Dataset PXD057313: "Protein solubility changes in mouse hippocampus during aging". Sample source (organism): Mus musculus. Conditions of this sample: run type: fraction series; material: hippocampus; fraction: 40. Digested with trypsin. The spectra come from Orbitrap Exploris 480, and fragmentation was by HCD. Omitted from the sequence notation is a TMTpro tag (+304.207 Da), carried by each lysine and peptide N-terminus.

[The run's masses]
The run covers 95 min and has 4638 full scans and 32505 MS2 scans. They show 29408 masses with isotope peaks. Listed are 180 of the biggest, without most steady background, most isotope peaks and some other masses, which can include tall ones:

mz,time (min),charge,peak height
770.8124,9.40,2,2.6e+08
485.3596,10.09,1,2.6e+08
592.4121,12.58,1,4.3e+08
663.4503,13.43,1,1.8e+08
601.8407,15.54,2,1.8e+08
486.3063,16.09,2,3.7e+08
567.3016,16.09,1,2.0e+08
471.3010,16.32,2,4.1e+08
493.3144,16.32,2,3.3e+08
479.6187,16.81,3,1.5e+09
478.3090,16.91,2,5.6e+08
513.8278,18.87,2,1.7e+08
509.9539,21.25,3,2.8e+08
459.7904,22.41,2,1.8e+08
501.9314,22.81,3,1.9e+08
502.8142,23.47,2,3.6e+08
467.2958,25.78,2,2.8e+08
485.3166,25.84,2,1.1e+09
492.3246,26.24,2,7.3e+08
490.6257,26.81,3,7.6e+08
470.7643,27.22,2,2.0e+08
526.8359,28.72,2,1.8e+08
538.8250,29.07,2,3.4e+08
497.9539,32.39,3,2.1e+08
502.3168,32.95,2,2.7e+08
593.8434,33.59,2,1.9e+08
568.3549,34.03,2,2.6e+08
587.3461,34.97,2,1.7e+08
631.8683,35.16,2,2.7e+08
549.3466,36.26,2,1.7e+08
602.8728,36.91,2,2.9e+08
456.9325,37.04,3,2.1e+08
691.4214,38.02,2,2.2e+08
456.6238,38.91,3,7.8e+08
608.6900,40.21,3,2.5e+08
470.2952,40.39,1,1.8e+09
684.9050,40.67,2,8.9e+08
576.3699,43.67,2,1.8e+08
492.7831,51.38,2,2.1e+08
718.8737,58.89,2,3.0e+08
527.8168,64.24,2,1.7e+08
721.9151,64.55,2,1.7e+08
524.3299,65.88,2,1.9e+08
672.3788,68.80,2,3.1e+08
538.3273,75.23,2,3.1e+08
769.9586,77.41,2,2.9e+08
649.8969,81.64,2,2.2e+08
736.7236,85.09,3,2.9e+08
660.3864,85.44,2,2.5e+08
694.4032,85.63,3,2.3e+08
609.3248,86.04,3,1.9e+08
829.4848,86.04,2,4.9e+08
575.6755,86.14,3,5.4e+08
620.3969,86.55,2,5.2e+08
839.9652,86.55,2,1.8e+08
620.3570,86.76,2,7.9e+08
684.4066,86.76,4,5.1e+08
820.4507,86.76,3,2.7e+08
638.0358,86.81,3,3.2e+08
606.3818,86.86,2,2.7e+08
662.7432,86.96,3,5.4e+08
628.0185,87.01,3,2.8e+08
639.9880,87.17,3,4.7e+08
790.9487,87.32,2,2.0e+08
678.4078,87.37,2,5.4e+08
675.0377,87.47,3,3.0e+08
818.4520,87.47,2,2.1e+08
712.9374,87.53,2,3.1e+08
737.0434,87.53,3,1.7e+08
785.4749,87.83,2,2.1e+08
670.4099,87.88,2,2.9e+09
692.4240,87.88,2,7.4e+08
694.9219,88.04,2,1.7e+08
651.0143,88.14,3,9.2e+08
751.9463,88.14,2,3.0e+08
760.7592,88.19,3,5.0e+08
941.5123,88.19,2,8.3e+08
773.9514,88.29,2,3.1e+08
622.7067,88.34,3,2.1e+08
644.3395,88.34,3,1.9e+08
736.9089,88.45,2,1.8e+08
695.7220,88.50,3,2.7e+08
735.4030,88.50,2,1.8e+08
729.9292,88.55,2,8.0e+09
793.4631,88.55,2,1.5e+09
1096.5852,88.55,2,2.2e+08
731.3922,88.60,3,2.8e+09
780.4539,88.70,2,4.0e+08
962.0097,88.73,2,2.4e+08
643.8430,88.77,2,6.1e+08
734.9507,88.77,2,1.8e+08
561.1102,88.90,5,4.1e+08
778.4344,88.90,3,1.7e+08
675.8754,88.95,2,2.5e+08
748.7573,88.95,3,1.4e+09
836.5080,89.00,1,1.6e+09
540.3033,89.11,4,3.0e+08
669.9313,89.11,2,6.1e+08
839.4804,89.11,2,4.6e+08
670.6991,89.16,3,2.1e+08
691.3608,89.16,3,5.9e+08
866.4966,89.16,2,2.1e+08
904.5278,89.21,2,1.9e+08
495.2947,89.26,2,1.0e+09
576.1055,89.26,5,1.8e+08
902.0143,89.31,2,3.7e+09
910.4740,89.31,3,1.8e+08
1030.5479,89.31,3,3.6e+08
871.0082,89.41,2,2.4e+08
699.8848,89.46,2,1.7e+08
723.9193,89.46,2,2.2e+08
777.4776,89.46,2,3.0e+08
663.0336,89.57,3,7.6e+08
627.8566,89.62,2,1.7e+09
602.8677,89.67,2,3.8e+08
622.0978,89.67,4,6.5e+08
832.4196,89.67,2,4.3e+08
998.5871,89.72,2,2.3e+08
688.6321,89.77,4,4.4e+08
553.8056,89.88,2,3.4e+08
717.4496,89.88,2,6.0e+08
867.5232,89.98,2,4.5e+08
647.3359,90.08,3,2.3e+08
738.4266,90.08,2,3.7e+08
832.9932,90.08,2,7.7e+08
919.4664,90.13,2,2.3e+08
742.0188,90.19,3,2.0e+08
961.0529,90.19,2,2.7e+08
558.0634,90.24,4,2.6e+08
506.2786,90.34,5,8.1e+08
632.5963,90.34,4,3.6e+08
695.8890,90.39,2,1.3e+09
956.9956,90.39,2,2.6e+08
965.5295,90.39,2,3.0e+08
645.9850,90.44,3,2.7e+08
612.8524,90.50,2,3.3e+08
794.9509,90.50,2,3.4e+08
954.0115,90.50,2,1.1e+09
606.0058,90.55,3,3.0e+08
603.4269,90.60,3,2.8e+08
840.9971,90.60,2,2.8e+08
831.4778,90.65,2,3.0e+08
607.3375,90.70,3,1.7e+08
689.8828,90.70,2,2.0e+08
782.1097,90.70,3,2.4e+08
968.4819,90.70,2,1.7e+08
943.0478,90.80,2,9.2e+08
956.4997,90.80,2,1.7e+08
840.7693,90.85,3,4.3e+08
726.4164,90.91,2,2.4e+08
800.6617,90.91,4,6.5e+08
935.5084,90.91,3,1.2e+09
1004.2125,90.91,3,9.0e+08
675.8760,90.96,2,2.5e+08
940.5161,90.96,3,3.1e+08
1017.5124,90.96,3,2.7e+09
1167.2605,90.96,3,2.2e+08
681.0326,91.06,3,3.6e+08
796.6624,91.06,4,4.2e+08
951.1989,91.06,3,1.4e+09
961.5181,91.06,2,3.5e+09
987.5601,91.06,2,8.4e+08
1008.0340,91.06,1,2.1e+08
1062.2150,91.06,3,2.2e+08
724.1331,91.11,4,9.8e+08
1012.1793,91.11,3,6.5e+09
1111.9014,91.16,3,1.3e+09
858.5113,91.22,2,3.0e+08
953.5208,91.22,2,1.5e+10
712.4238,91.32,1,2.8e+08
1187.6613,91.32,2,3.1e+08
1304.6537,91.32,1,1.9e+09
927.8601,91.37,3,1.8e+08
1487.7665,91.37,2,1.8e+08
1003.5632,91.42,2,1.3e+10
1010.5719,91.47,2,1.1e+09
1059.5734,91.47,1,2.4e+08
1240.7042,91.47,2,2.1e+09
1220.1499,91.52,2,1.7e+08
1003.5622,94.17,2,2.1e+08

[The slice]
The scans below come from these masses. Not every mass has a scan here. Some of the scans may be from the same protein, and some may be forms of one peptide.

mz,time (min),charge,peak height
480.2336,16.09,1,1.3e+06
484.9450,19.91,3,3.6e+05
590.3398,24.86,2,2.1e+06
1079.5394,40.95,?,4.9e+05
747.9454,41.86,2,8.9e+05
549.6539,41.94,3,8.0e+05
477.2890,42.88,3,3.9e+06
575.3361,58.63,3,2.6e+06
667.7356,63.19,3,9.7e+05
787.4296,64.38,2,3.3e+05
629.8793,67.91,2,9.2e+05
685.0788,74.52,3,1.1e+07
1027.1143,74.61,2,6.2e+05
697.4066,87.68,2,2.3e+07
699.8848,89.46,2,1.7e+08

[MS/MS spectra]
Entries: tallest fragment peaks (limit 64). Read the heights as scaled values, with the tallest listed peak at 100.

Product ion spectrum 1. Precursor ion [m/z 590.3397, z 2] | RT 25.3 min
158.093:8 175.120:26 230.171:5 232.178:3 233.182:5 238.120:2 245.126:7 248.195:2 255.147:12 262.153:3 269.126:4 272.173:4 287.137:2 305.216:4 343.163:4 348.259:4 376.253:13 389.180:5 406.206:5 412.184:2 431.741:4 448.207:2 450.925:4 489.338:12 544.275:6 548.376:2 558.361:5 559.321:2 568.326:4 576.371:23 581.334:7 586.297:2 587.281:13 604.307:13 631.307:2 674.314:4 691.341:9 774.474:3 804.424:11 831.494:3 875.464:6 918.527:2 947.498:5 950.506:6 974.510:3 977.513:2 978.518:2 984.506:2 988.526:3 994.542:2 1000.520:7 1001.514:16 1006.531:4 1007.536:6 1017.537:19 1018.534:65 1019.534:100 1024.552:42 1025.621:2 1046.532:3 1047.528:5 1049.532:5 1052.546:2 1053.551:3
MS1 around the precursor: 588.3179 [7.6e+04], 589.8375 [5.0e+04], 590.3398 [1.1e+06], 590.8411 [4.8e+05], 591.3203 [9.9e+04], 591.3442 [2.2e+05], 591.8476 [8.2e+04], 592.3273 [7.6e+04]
Identified fragments: {"y1 +R": 175.120, "y2 +S": 262.153, "y4 +GS": 406.206, "y6 +PT": 604.307, "y7 +S": 691.341, "y8 +L": 804.424, "b1 +A": 376.253, "b2 +L": 489.338, "b3 +S": 576.371, "b5 +PT": 774.474, "b6 +G": 831.494, "b7 +S": 918.527, "y1-17": 158.093, "y2-17": 245.126, "y4-17": 389.180, "y6-18": 586.297, "y6-17": 587.281, "y7-17": 674.314, "b3-18": 558.361, "a1": 348.259, "a3": 548.376, "p-18^2+": 581.334, "int SPTG": 343.163, "cleaved tag": 305.216}
Top candidate: ALSPTGSSR [0.99]
Source protein: Protein unc-13 homolog A (Unc13a, Q4KUS2)

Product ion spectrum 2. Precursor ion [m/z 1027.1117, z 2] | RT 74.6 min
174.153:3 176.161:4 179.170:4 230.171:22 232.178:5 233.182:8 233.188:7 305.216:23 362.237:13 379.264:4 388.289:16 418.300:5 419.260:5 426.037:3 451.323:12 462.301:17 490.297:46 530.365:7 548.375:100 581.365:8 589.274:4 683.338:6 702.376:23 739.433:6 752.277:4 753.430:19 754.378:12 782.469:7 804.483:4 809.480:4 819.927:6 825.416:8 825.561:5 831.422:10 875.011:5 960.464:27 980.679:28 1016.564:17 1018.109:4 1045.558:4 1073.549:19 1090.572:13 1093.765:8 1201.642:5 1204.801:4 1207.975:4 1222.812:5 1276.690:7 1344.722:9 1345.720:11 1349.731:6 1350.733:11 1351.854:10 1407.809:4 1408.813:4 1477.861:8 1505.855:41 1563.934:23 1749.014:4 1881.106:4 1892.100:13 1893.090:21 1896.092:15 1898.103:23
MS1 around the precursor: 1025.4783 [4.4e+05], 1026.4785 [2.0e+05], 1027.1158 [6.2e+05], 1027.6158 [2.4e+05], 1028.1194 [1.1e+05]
Identified fragments: {"y1 +K": 451.323, "y2 +P": 548.375, "y3 +K": 980.679, "y4 +L": 1093.765, "y5 +E": 1222.812, "y6 +E": 1351.854, "y8 +PD": 1563.934, "y8^2+": 782.469, "b1 +G": 362.237, "b2 +Q": 490.297, "b4 +PD": 702.376, "b5 +E": 831.422, "b6 +E": 960.464, "b7 +L": 1073.549, "b8 +K": 1505.855, "b8^2+": 753.430, "y2-18": 530.365, "y5-18": 1204.801, "a2": 462.301, "a7": 1045.558, "a8": 1477.861, "p-18^2+": 1018.109, "int EELK": 804.483, "int PDEELK": 1016.564, "cleaved tag": 305.216}
Top candidate: GQPDEELKPK [0.99]
Source protein: Tyrosine--tRNA ligase, cytoplasmic (Yars1, Q91WQ3)

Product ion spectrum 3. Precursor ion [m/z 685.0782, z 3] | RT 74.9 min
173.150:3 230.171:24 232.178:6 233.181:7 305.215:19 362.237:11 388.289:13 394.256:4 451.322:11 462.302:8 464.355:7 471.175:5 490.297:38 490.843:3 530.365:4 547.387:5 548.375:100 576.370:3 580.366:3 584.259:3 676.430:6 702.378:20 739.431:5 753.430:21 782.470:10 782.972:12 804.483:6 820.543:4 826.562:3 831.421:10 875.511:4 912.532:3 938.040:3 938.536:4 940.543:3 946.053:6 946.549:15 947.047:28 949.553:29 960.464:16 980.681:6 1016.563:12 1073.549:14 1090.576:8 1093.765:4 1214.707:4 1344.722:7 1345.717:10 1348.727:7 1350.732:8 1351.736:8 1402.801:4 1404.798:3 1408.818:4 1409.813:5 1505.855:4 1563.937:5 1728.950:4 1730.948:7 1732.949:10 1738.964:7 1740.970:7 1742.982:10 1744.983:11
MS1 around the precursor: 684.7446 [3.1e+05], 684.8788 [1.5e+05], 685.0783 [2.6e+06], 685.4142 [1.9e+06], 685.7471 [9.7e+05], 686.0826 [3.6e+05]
The same neutral mass as scan 2, at another charge and at about the same time. Recurring here: scan 2's b8, b8^2+, y1, y2, y3, y4, y8 and y8^2+.
Identified fragments: {"y1 +K": 451.322, "y2 +P": 548.375, "y3 +K": 980.681, "y3^2+": 490.843, "y4 +L": 1093.765, "y4^2+": 547.387, "y6^2+ +EE": 676.430, "y8 +PD": 1563.937, "y8^2+": 782.470, "b1 +G": 362.237, "b2 +Q": 490.297, "b4 +PD": 702.378, "b5 +E": 831.421, "b6 +E": 960.464, "b7 +L": 1073.549, "b8 +K": 1505.855, "b8^2+": 753.430, "y2-18": 530.365, "a2": 462.302, "int PDEE": 471.175, "int PDEEL": 584.259, "int EELK": 804.483, "int PDEELK": 1016.563, "cleaved tag": 305.215, "y8^2+ isotope": 782.972}
Top candidate: GQPDEELKPK [0.99]
Source protein: Tyrosine--tRNA ligase, cytoplasmic (Yars1, Q91WQ3)

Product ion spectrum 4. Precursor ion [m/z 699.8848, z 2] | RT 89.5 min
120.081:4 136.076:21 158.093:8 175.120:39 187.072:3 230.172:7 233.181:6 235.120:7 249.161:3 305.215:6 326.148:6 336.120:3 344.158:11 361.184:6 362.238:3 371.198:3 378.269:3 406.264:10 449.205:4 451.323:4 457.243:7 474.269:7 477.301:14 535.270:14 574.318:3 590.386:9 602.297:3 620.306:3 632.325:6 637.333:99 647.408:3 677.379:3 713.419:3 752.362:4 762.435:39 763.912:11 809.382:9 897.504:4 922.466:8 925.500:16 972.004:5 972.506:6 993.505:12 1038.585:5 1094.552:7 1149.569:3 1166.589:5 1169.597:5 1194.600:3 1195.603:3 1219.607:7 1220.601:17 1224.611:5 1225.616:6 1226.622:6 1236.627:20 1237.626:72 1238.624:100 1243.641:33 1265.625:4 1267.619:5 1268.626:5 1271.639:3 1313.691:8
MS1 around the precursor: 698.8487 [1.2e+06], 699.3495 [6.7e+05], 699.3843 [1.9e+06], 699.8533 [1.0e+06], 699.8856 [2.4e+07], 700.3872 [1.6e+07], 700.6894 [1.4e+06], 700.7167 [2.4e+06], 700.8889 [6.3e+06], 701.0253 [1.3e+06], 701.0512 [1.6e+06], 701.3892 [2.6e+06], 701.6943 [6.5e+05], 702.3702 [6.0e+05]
Identified fragments: {"y1 +R": 175.120, "y3 +GE": 361.184, "y4 +L": 474.269, "y5 +Y": 637.333, "y6 +D": 752.362, "y7 +G": 809.382, "y8 +I": 922.466, "y9 +A": 993.505, "b1 +T": 406.264, "b2 +A": 477.301, "b3 +I": 590.386, "b4 +G": 647.408, "b5 +D": 762.435, "b6 +Y": 925.500, "b7 +L": 1038.585, "y1-17": 158.093, "y3-17": 344.158, "y4-17": 457.243, "y5-17": 620.306, "a1": 378.269, "a6": 897.504, "int GE": 187.072, "int GDY": 336.120, "int IGDY": 449.205, "imm Y": 136.076, "cleaved tag": 305.215}
Top candidate: TAIGDYLGER [0.99]
Source protein: Cytohesin-1 (Cyth1, Q9QX11) (or a close relative)

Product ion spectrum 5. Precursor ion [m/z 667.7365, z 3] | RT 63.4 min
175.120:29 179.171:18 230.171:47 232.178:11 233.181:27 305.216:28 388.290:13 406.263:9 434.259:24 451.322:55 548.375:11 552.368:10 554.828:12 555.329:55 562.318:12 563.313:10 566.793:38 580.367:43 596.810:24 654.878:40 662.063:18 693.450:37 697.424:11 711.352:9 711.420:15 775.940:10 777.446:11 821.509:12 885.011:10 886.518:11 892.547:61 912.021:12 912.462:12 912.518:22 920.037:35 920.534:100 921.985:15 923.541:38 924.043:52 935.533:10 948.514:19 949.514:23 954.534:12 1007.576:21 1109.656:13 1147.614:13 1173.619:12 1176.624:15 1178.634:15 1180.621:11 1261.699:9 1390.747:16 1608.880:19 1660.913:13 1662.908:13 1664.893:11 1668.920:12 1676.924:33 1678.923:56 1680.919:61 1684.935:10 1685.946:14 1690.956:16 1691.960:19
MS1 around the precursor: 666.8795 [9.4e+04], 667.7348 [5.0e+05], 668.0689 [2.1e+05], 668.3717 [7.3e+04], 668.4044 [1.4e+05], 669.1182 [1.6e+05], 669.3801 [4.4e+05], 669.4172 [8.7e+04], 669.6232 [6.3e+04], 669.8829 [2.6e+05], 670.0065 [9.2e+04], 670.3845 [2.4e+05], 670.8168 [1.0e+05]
Identified fragments: {"y1 +K": 451.322, "y2 +E": 580.367, "y3 +L": 693.450, "y4 +Q": 821.509, "y5 +A": 892.547, "y6 +D": 1007.576, "b1 +E": 434.259, "b2 +Q": 562.318, "b4 +KD": 1109.656, "b4^2+": 555.329, "b6^2+ +AQ": 654.878, "b7^2+ +L": 711.420, "b8^2+ +E": 775.940, "a1": 406.263, "p-17^3+": 662.063, "cleaved tag": 305.216}
Top candidate: EQKDAQLEK [0.99]
Source protein: Nuclease EXOG, mitochondrial (Exog, Q8C163)

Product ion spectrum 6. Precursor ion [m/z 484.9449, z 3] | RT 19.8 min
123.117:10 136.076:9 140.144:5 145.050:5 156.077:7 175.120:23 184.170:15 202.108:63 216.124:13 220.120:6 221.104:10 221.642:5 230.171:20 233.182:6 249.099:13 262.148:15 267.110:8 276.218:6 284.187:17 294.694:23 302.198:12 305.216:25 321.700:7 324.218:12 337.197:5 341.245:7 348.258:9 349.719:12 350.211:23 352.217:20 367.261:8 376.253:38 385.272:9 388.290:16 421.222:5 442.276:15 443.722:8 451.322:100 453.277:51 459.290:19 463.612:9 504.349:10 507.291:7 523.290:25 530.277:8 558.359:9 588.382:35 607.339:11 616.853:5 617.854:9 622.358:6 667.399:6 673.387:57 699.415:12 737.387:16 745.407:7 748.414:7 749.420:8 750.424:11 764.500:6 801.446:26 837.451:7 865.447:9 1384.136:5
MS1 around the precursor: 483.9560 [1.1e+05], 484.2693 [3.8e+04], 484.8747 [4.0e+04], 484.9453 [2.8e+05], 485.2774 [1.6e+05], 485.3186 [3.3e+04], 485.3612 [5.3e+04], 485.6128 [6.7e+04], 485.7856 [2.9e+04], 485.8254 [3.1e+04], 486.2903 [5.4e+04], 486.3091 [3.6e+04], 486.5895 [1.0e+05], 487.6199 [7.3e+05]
Identified fragments: {"y1 +K": 451.322, "y2 +H": 588.382, "y2^2+": 294.694, "b1 +A": 376.253, "b2 +M[+15.9949]": 523.290, "b3 +V": 622.358, "b4 +D": 737.387, "b5 +Q": 865.447, "y3-17": 699.415, "y3-17^2+": 350.211, "b2-64": 459.290, "b3-64": 558.359, "b4-64": 673.387, "b5-64": 801.446, "a1": 348.258, "a5": 837.451, "p-64^3+": 463.612, "cleaved tag": 305.216}
Top candidate: AM[+15.9949]VDQHK [0.99]
Source protein: Glycine dehydrogenase (decarboxylating), mitochondrial (Gldc, Q91W43)

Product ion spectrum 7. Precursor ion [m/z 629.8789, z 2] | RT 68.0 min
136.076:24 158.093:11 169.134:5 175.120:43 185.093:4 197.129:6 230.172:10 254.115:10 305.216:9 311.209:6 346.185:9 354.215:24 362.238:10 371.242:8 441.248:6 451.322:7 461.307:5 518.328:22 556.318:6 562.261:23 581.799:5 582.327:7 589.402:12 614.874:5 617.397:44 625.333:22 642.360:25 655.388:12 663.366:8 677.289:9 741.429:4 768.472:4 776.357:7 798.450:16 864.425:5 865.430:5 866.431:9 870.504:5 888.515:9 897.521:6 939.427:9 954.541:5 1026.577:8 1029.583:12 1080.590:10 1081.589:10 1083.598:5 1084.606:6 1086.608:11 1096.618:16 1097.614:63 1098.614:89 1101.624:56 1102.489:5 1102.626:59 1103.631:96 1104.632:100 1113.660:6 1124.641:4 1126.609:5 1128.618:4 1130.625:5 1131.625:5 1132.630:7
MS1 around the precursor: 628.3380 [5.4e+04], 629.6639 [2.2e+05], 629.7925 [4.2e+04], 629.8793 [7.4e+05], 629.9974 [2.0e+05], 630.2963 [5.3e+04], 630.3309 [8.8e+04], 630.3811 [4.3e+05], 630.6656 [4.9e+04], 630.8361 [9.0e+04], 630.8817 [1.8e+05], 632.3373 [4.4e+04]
Identified fragments: {"y1 +R": 175.120, "y3 +PV": 371.242, "y6 +PSS": 642.360, "y7 +V": 741.429, "y8 +G": 798.450, "y9 +V": 897.521, "b1 +G": 362.238, "b2 +V": 461.307, "b3 +G": 518.328, "b4 +V": 617.397, "b7 +PSS": 888.515, "y1-17": 158.093, "y3-17": 354.215, "y4-17": 441.248, "y6-17": 625.333, "b7-18": 870.504, "a4": 589.402, "cleaved tag": 305.216}
Top candidate: GVGVPSSPVR [0.99]
Source protein: Tau-tubulin kinase 1 (Ttbk1, Q6PCN3)
Likely also present: RGPGLYYVDSEGNR (3+), giving y3 346.185, y5 562.261, y6 677.289, y7 776.357, y8 939.427, y9 1102.489

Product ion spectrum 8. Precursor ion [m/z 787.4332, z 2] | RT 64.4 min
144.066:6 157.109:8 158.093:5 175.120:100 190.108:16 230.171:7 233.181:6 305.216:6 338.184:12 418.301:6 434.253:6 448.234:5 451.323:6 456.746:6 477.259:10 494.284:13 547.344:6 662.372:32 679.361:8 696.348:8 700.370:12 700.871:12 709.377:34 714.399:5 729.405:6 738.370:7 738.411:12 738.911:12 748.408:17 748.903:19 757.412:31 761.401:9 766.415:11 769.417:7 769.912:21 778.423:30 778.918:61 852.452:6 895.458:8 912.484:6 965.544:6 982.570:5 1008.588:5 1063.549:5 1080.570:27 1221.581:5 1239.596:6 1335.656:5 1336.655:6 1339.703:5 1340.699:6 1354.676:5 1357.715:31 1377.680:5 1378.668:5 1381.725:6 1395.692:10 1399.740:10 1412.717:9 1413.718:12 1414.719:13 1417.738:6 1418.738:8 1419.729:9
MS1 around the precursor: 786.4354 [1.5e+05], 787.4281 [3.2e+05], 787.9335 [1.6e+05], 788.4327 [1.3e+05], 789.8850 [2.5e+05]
Identified fragments: {"y1 +R": 175.120, "y3 +YR": 494.284, "y6 +FRD": 912.484, "y6^2+": 456.746, "b1 +L": 418.301, "b2 +E": 547.344, "b3 +D": 662.372, "b5 +FR": 965.544, "b6 +D": 1080.570, "b8 +YR": 1399.740, "b8^2+": 700.370, "y1-18": 157.109, "y1-17": 158.093, "y3-17": 477.259, "y6-17": 895.458, "y6-17^2+": 448.234, "b6-17": 1063.549, "b8-18": 1381.725, "p-18^2+": 778.423, "p-17^2+": 778.918, "cleaved tag": 305.216, "b8^2+ isotope": 700.871}
Top candidate: LEDFRDYRR [0.90]
Source protein: Alpha-actinin-1 (Actn1, Q7TPR4) (or a close relative)

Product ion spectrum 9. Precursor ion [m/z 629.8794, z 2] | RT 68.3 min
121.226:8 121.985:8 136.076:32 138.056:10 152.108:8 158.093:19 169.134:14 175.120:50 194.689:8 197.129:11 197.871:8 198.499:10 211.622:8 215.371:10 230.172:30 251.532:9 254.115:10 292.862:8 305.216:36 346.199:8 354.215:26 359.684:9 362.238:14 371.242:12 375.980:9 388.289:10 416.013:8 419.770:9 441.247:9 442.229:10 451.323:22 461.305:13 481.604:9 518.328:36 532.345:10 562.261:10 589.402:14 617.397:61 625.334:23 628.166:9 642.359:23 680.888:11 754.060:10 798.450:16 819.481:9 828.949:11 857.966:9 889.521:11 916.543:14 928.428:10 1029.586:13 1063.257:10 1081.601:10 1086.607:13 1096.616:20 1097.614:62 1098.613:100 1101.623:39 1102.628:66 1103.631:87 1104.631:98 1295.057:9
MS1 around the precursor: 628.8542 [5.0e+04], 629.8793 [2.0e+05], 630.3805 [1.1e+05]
Same precursor as scan 7 and at about the same time. Recurring here: scan 7's b1, b2, b3, b4, y1, y3, y6 and y8.
Identified fragments: {"y1 +R": 175.120, "y3 +PV": 371.242, "y6 +PSS": 642.359, "y8 +GV": 798.450, "b1 +G": 362.238, "b2 +V": 461.305, "b3 +G": 518.328, "b4 +V": 617.397, "y1-17": 158.093, "y3-17": 354.215, "y4-17": 441.247, "y6-17": 625.334, "a4": 589.402, "cleaved tag": 305.216}
Top candidate: GVGVPSSPVR [0.98]
Source protein: Tau-tubulin kinase 1 (Ttbk1, Q6PCN3)

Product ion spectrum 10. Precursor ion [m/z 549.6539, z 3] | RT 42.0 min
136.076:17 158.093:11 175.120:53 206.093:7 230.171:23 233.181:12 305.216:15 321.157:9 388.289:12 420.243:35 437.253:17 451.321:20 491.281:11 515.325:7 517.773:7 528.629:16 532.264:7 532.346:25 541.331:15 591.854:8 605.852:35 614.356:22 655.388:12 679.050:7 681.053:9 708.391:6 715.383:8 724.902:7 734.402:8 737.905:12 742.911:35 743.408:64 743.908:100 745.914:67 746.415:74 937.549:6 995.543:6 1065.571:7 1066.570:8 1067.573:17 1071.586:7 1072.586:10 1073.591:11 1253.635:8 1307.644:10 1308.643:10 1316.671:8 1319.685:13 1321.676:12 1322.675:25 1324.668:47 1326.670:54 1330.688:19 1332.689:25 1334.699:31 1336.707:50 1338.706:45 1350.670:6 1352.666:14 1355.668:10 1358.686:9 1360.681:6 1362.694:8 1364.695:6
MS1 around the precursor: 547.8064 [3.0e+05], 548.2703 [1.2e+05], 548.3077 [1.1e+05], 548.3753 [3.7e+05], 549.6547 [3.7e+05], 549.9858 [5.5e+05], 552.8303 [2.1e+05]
Identified fragments: {"y1 +R": 175.120, "y3 +VY": 437.253, "y8^2+": 614.356, "b1 +D": 420.243, "b2 +A": 491.281, "b5^2+ +TGK": 541.331, "b6^2+ +E": 605.852, "b7^2+ +V": 655.388, "y1-17": 158.093, "y2-17": 321.157, "imm Y": 136.076, "cleaved tag": 305.216}
Top candidate: DATGKEVYR [0.99]
Source protein: Glycine dehydrogenase (decarboxylating), mitochondrial (Gldc, Q91W43)

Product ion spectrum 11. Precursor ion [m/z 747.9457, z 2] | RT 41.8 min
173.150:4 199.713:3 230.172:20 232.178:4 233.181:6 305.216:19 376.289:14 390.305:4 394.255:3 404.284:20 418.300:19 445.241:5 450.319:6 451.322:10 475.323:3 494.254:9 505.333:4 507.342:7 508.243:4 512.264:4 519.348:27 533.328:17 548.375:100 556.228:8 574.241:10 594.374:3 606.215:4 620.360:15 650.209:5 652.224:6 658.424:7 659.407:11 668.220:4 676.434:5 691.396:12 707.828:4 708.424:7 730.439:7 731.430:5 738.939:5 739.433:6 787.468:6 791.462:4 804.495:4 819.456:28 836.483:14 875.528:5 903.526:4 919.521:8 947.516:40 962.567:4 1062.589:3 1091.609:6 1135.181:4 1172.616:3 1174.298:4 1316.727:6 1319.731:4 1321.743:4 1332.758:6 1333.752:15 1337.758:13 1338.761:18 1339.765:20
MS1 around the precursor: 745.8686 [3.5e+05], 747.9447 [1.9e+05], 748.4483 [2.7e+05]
Identified fragments: {"y1 +K": 451.322, "y2 +P": 548.375, "y3 +Q": 676.434, "y4 +Q": 804.495, "y5 +A": 875.528, "y6 +S": 962.567, "y7 +E": 1091.609, "b1 +V": 404.284, "b2 +E": 533.328, "b3 +S": 620.360, "b4 +A": 691.396, "b5 +Q": 819.456, "b6 +Q": 947.516, "y3-18": 658.424, "y3-17": 659.407, "y4-17": 787.468, "a1": 376.289, "a2": 505.333, "a5": 791.462, "a6": 919.521, "p-18^2+": 738.939, "p-17^2+": 739.433, "cleaved tag": 305.216}
Top candidate: VESAQQPK [0.99]
Source protein: Tau-tubulin kinase 1 (Ttbk1, Q6PCN3) (or a close relative)

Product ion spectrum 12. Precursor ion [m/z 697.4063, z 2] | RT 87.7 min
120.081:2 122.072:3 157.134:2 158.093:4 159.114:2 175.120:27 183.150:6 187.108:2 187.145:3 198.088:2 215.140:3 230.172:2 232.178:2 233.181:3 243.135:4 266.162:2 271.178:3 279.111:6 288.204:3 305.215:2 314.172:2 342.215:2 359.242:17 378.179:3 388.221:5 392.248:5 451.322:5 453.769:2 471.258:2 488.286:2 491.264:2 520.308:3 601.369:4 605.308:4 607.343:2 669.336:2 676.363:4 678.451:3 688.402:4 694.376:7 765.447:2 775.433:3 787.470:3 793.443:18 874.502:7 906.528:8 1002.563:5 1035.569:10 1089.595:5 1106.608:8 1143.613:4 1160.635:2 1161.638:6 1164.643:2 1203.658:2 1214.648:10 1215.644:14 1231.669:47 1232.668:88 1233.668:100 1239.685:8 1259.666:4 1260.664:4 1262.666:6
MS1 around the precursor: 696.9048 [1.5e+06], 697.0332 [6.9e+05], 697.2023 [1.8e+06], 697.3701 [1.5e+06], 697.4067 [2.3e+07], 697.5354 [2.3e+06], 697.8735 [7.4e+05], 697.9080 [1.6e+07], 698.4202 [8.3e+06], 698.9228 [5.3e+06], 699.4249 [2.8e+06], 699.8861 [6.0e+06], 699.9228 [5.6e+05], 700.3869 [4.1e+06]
Identified fragments: {"y1 +R": 175.120, "y2 +I": 288.204, "y3 +A": 359.242, "y4 +E": 488.286, "y5 +L": 601.369, "y7 +SV": 787.470, "y8 +S": 874.502, "y9 +Q": 1002.563, "b1 +S": 392.248, "b2 +Q": 520.308, "b3 +S": 607.343, "b4 +S": 694.376, "b5 +V": 793.443, "b6 +L": 906.528, "b7 +E": 1035.569, "b8 +A": 1106.608, "y1-17": 158.093, "y2-17": 271.178, "y3-17": 342.215, "y4-17": 471.258, "b4-18": 676.363, "b5-18": 775.433, "a5": 765.447, "p-18^2+": 688.402, "int LEA": 314.172, "cleaved tag": 305.215}
Top candidate: SQSSVLEAIR [0.99]
Source protein: Collagen alpha-3(VI) chain (Col6a3, E9PWQ3)

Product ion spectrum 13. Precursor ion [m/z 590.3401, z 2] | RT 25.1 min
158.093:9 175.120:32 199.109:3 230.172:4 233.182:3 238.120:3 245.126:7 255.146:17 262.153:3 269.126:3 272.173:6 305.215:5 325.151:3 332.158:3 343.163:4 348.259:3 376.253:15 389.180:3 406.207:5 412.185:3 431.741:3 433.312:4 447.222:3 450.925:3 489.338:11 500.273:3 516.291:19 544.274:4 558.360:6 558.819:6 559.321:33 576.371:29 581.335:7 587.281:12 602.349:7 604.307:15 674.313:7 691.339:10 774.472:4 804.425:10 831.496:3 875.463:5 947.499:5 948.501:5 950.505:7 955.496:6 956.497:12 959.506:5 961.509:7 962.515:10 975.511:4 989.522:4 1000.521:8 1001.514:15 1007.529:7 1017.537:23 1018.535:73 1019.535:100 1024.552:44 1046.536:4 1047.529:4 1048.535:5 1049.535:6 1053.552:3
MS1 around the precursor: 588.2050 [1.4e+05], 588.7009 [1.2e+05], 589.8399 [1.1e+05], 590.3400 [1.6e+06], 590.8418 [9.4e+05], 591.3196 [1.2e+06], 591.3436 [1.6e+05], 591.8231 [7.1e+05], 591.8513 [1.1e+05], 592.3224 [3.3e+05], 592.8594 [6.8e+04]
The same precursor as scan 1 and at about the same time. Recurring here: that scan's b5, b6, y1, y2, y4, y6, y7 and y8.
Identified fragments: {"y1 +R": 175.120, "y2 +S": 262.153, "y4 +GS": 406.207, "y6 +PT": 604.307, "y7 +S": 691.339, "y8 +L": 804.425, "b1 +A": 376.253, "b2 +L": 489.338, "b3 +S": 576.371, "b5 +PT": 774.472, "b6 +G": 831.496, "y1-17": 158.093, "y2-17": 245.126, "y3-17": 332.158, "y4-17": 389.180, "y6-17": 587.281, "y7-17": 674.313, "b3-18": 558.360, "a1": 348.259, "p-18^2+": 581.335, "int SPTG": 343.163, "cleaved tag": 305.215}
Top candidate: ALSPTGSSR [0.99]
Source protein: Protein unc-13 homolog A (Unc13a, Q4KUS2)

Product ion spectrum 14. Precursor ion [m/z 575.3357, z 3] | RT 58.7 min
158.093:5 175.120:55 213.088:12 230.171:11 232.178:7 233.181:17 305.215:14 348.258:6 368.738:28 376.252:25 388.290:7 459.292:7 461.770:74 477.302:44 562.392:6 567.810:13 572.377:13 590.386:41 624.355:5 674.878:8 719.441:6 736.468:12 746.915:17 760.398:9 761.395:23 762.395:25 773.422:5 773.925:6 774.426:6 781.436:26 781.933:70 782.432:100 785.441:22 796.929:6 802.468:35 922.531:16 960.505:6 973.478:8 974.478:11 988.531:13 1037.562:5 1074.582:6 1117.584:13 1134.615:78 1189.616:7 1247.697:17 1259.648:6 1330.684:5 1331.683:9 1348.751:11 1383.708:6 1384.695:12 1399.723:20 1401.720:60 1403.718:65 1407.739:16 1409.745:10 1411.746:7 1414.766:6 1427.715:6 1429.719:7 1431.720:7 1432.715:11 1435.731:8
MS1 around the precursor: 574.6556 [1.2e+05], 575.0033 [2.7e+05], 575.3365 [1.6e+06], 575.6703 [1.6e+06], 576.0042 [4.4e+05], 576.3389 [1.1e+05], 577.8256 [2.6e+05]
Identified fragments: {"y1 +R": 175.120, "y3 +KE": 736.468, "y3^2+": 368.738, "y5 +AD": 922.531, "y5^2+": 461.770, "y6 +D": 1037.562, "y7 +P": 1134.615, "y7^2+": 567.810, "y8 +L": 1247.697, "y8^2+": 624.355, "y9 +T": 1348.751, "y9^2+": 674.878, "b1 +A": 376.252, "b2 +T": 477.302, "b3 +L": 590.386, "b5 +PD": 802.468, "b7 +AD": 988.531, "y1-17": 158.093, "y3-17": 719.441, "y7-17": 1117.584, "b2-18": 459.292, "b3-18": 572.377, "a1": 348.258, "a3": 562.392, "int PD": 213.088, "int PDADKE": 960.505, "cleaved tag": 305.215}
Top candidate: ATLPDADKER [0.99]
Source protein: Alpha-actinin-1 (Actn1, Q7TPR4)

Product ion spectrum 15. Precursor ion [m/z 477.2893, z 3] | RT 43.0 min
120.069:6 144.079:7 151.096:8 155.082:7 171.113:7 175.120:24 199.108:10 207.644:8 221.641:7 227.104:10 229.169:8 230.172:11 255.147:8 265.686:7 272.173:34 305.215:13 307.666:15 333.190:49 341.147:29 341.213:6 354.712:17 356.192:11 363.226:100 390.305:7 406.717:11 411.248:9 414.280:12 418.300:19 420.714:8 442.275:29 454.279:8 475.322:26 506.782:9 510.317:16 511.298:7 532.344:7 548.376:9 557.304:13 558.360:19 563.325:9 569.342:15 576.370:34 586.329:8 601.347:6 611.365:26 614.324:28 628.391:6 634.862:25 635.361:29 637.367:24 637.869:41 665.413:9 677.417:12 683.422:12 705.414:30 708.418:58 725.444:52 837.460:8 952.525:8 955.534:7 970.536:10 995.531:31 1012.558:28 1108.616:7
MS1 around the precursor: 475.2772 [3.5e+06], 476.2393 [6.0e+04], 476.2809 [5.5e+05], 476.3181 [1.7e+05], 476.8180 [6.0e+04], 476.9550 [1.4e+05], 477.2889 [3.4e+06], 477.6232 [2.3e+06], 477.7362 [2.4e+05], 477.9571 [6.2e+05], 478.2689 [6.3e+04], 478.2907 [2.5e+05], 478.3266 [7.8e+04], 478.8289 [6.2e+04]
Identified fragments: {"y1 +R": 175.120, "y2 +P": 272.173, "y5 +TVR": 628.391, "y6 +P": 725.444, "y6^2+": 363.226, "y8 +TE": 955.534, "y9 +G": 1012.558, "y9^2+": 506.782, "b1 +L": 418.300, "b2 +G": 475.322, "b3 +T": 576.370, "b4 +E": 705.414, "y2-17": 255.147, "y3-17": 411.248, "y4-17": 510.317, "y5-17": 611.365, "y6-17": 708.418, "y6-17^2+": 354.712, "y7-17": 837.460, "y9-17": 995.531, "b3-18": 558.360, "a1": 390.305, "a3": 548.376, "a4": 677.417, "int PT-28": 171.113, "int PT": 199.108, "int EP": 227.104, "int PTVR": 454.279, "cleaved tag": 305.215}
Top candidate: LGTEPTVRPR [0.99]
Source protein: Tau-tubulin kinase 1 (Ttbk1, Q6PCN3)

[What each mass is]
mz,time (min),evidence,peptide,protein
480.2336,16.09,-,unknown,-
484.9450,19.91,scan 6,AM[+15.9949]VDQHK,Gldc
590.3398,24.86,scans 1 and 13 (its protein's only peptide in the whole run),ALSPTGSSR,Unc13a (rests on one peptide)
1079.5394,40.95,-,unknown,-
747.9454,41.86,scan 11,VESAQQPK,Ttbk1 (or a close relative)
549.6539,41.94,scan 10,DATGKEVYR,Gldc
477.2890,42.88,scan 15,LGTEPTVRPR,Ttbk1
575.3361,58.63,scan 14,ATLPDADKER,Actn1
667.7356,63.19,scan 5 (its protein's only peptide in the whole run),EQKDAQLEK,Exog (rests on one peptide)
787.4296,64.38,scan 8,LEDFRDYRR,Actn1 (or a close relative)
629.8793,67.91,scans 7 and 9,GVGVPSSPVR,Ttbk1
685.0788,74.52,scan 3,GQPDEELKPK,Yars1
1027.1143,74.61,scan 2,GQPDEELKPK,Yars1
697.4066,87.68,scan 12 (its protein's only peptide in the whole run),SQSSVLEAIR,Col6a3 (rests on one peptide)
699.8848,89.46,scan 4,TAIGDYLGER,Cyth1 (or a close relative)

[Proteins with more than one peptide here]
- Scans 6 and 10: 2 peptides of Glycine dehydrogenase (decarboxylating), mitochondrial (Gldc, Q91W43). These scans cover residues 359-367 and 688-694 of its 1025 residues.
- Scans 7, 9, 11 and 15: 3 peptides of Tau-tubulin kinase 1 (Ttbk1, Q6PCN3). These scans cover residues 64-71, 427-436 and 588-597 of its 1308 residues. 1 of the peptides could also come from a close relative.
- Scans 8 and 14: 2 peptides of Alpha-actinin-1 (Actn1, Q7TPR4). These scans cover residues 313-321 and 556-565 of its 892 residues. 1 of the peptides could also come from a close relative.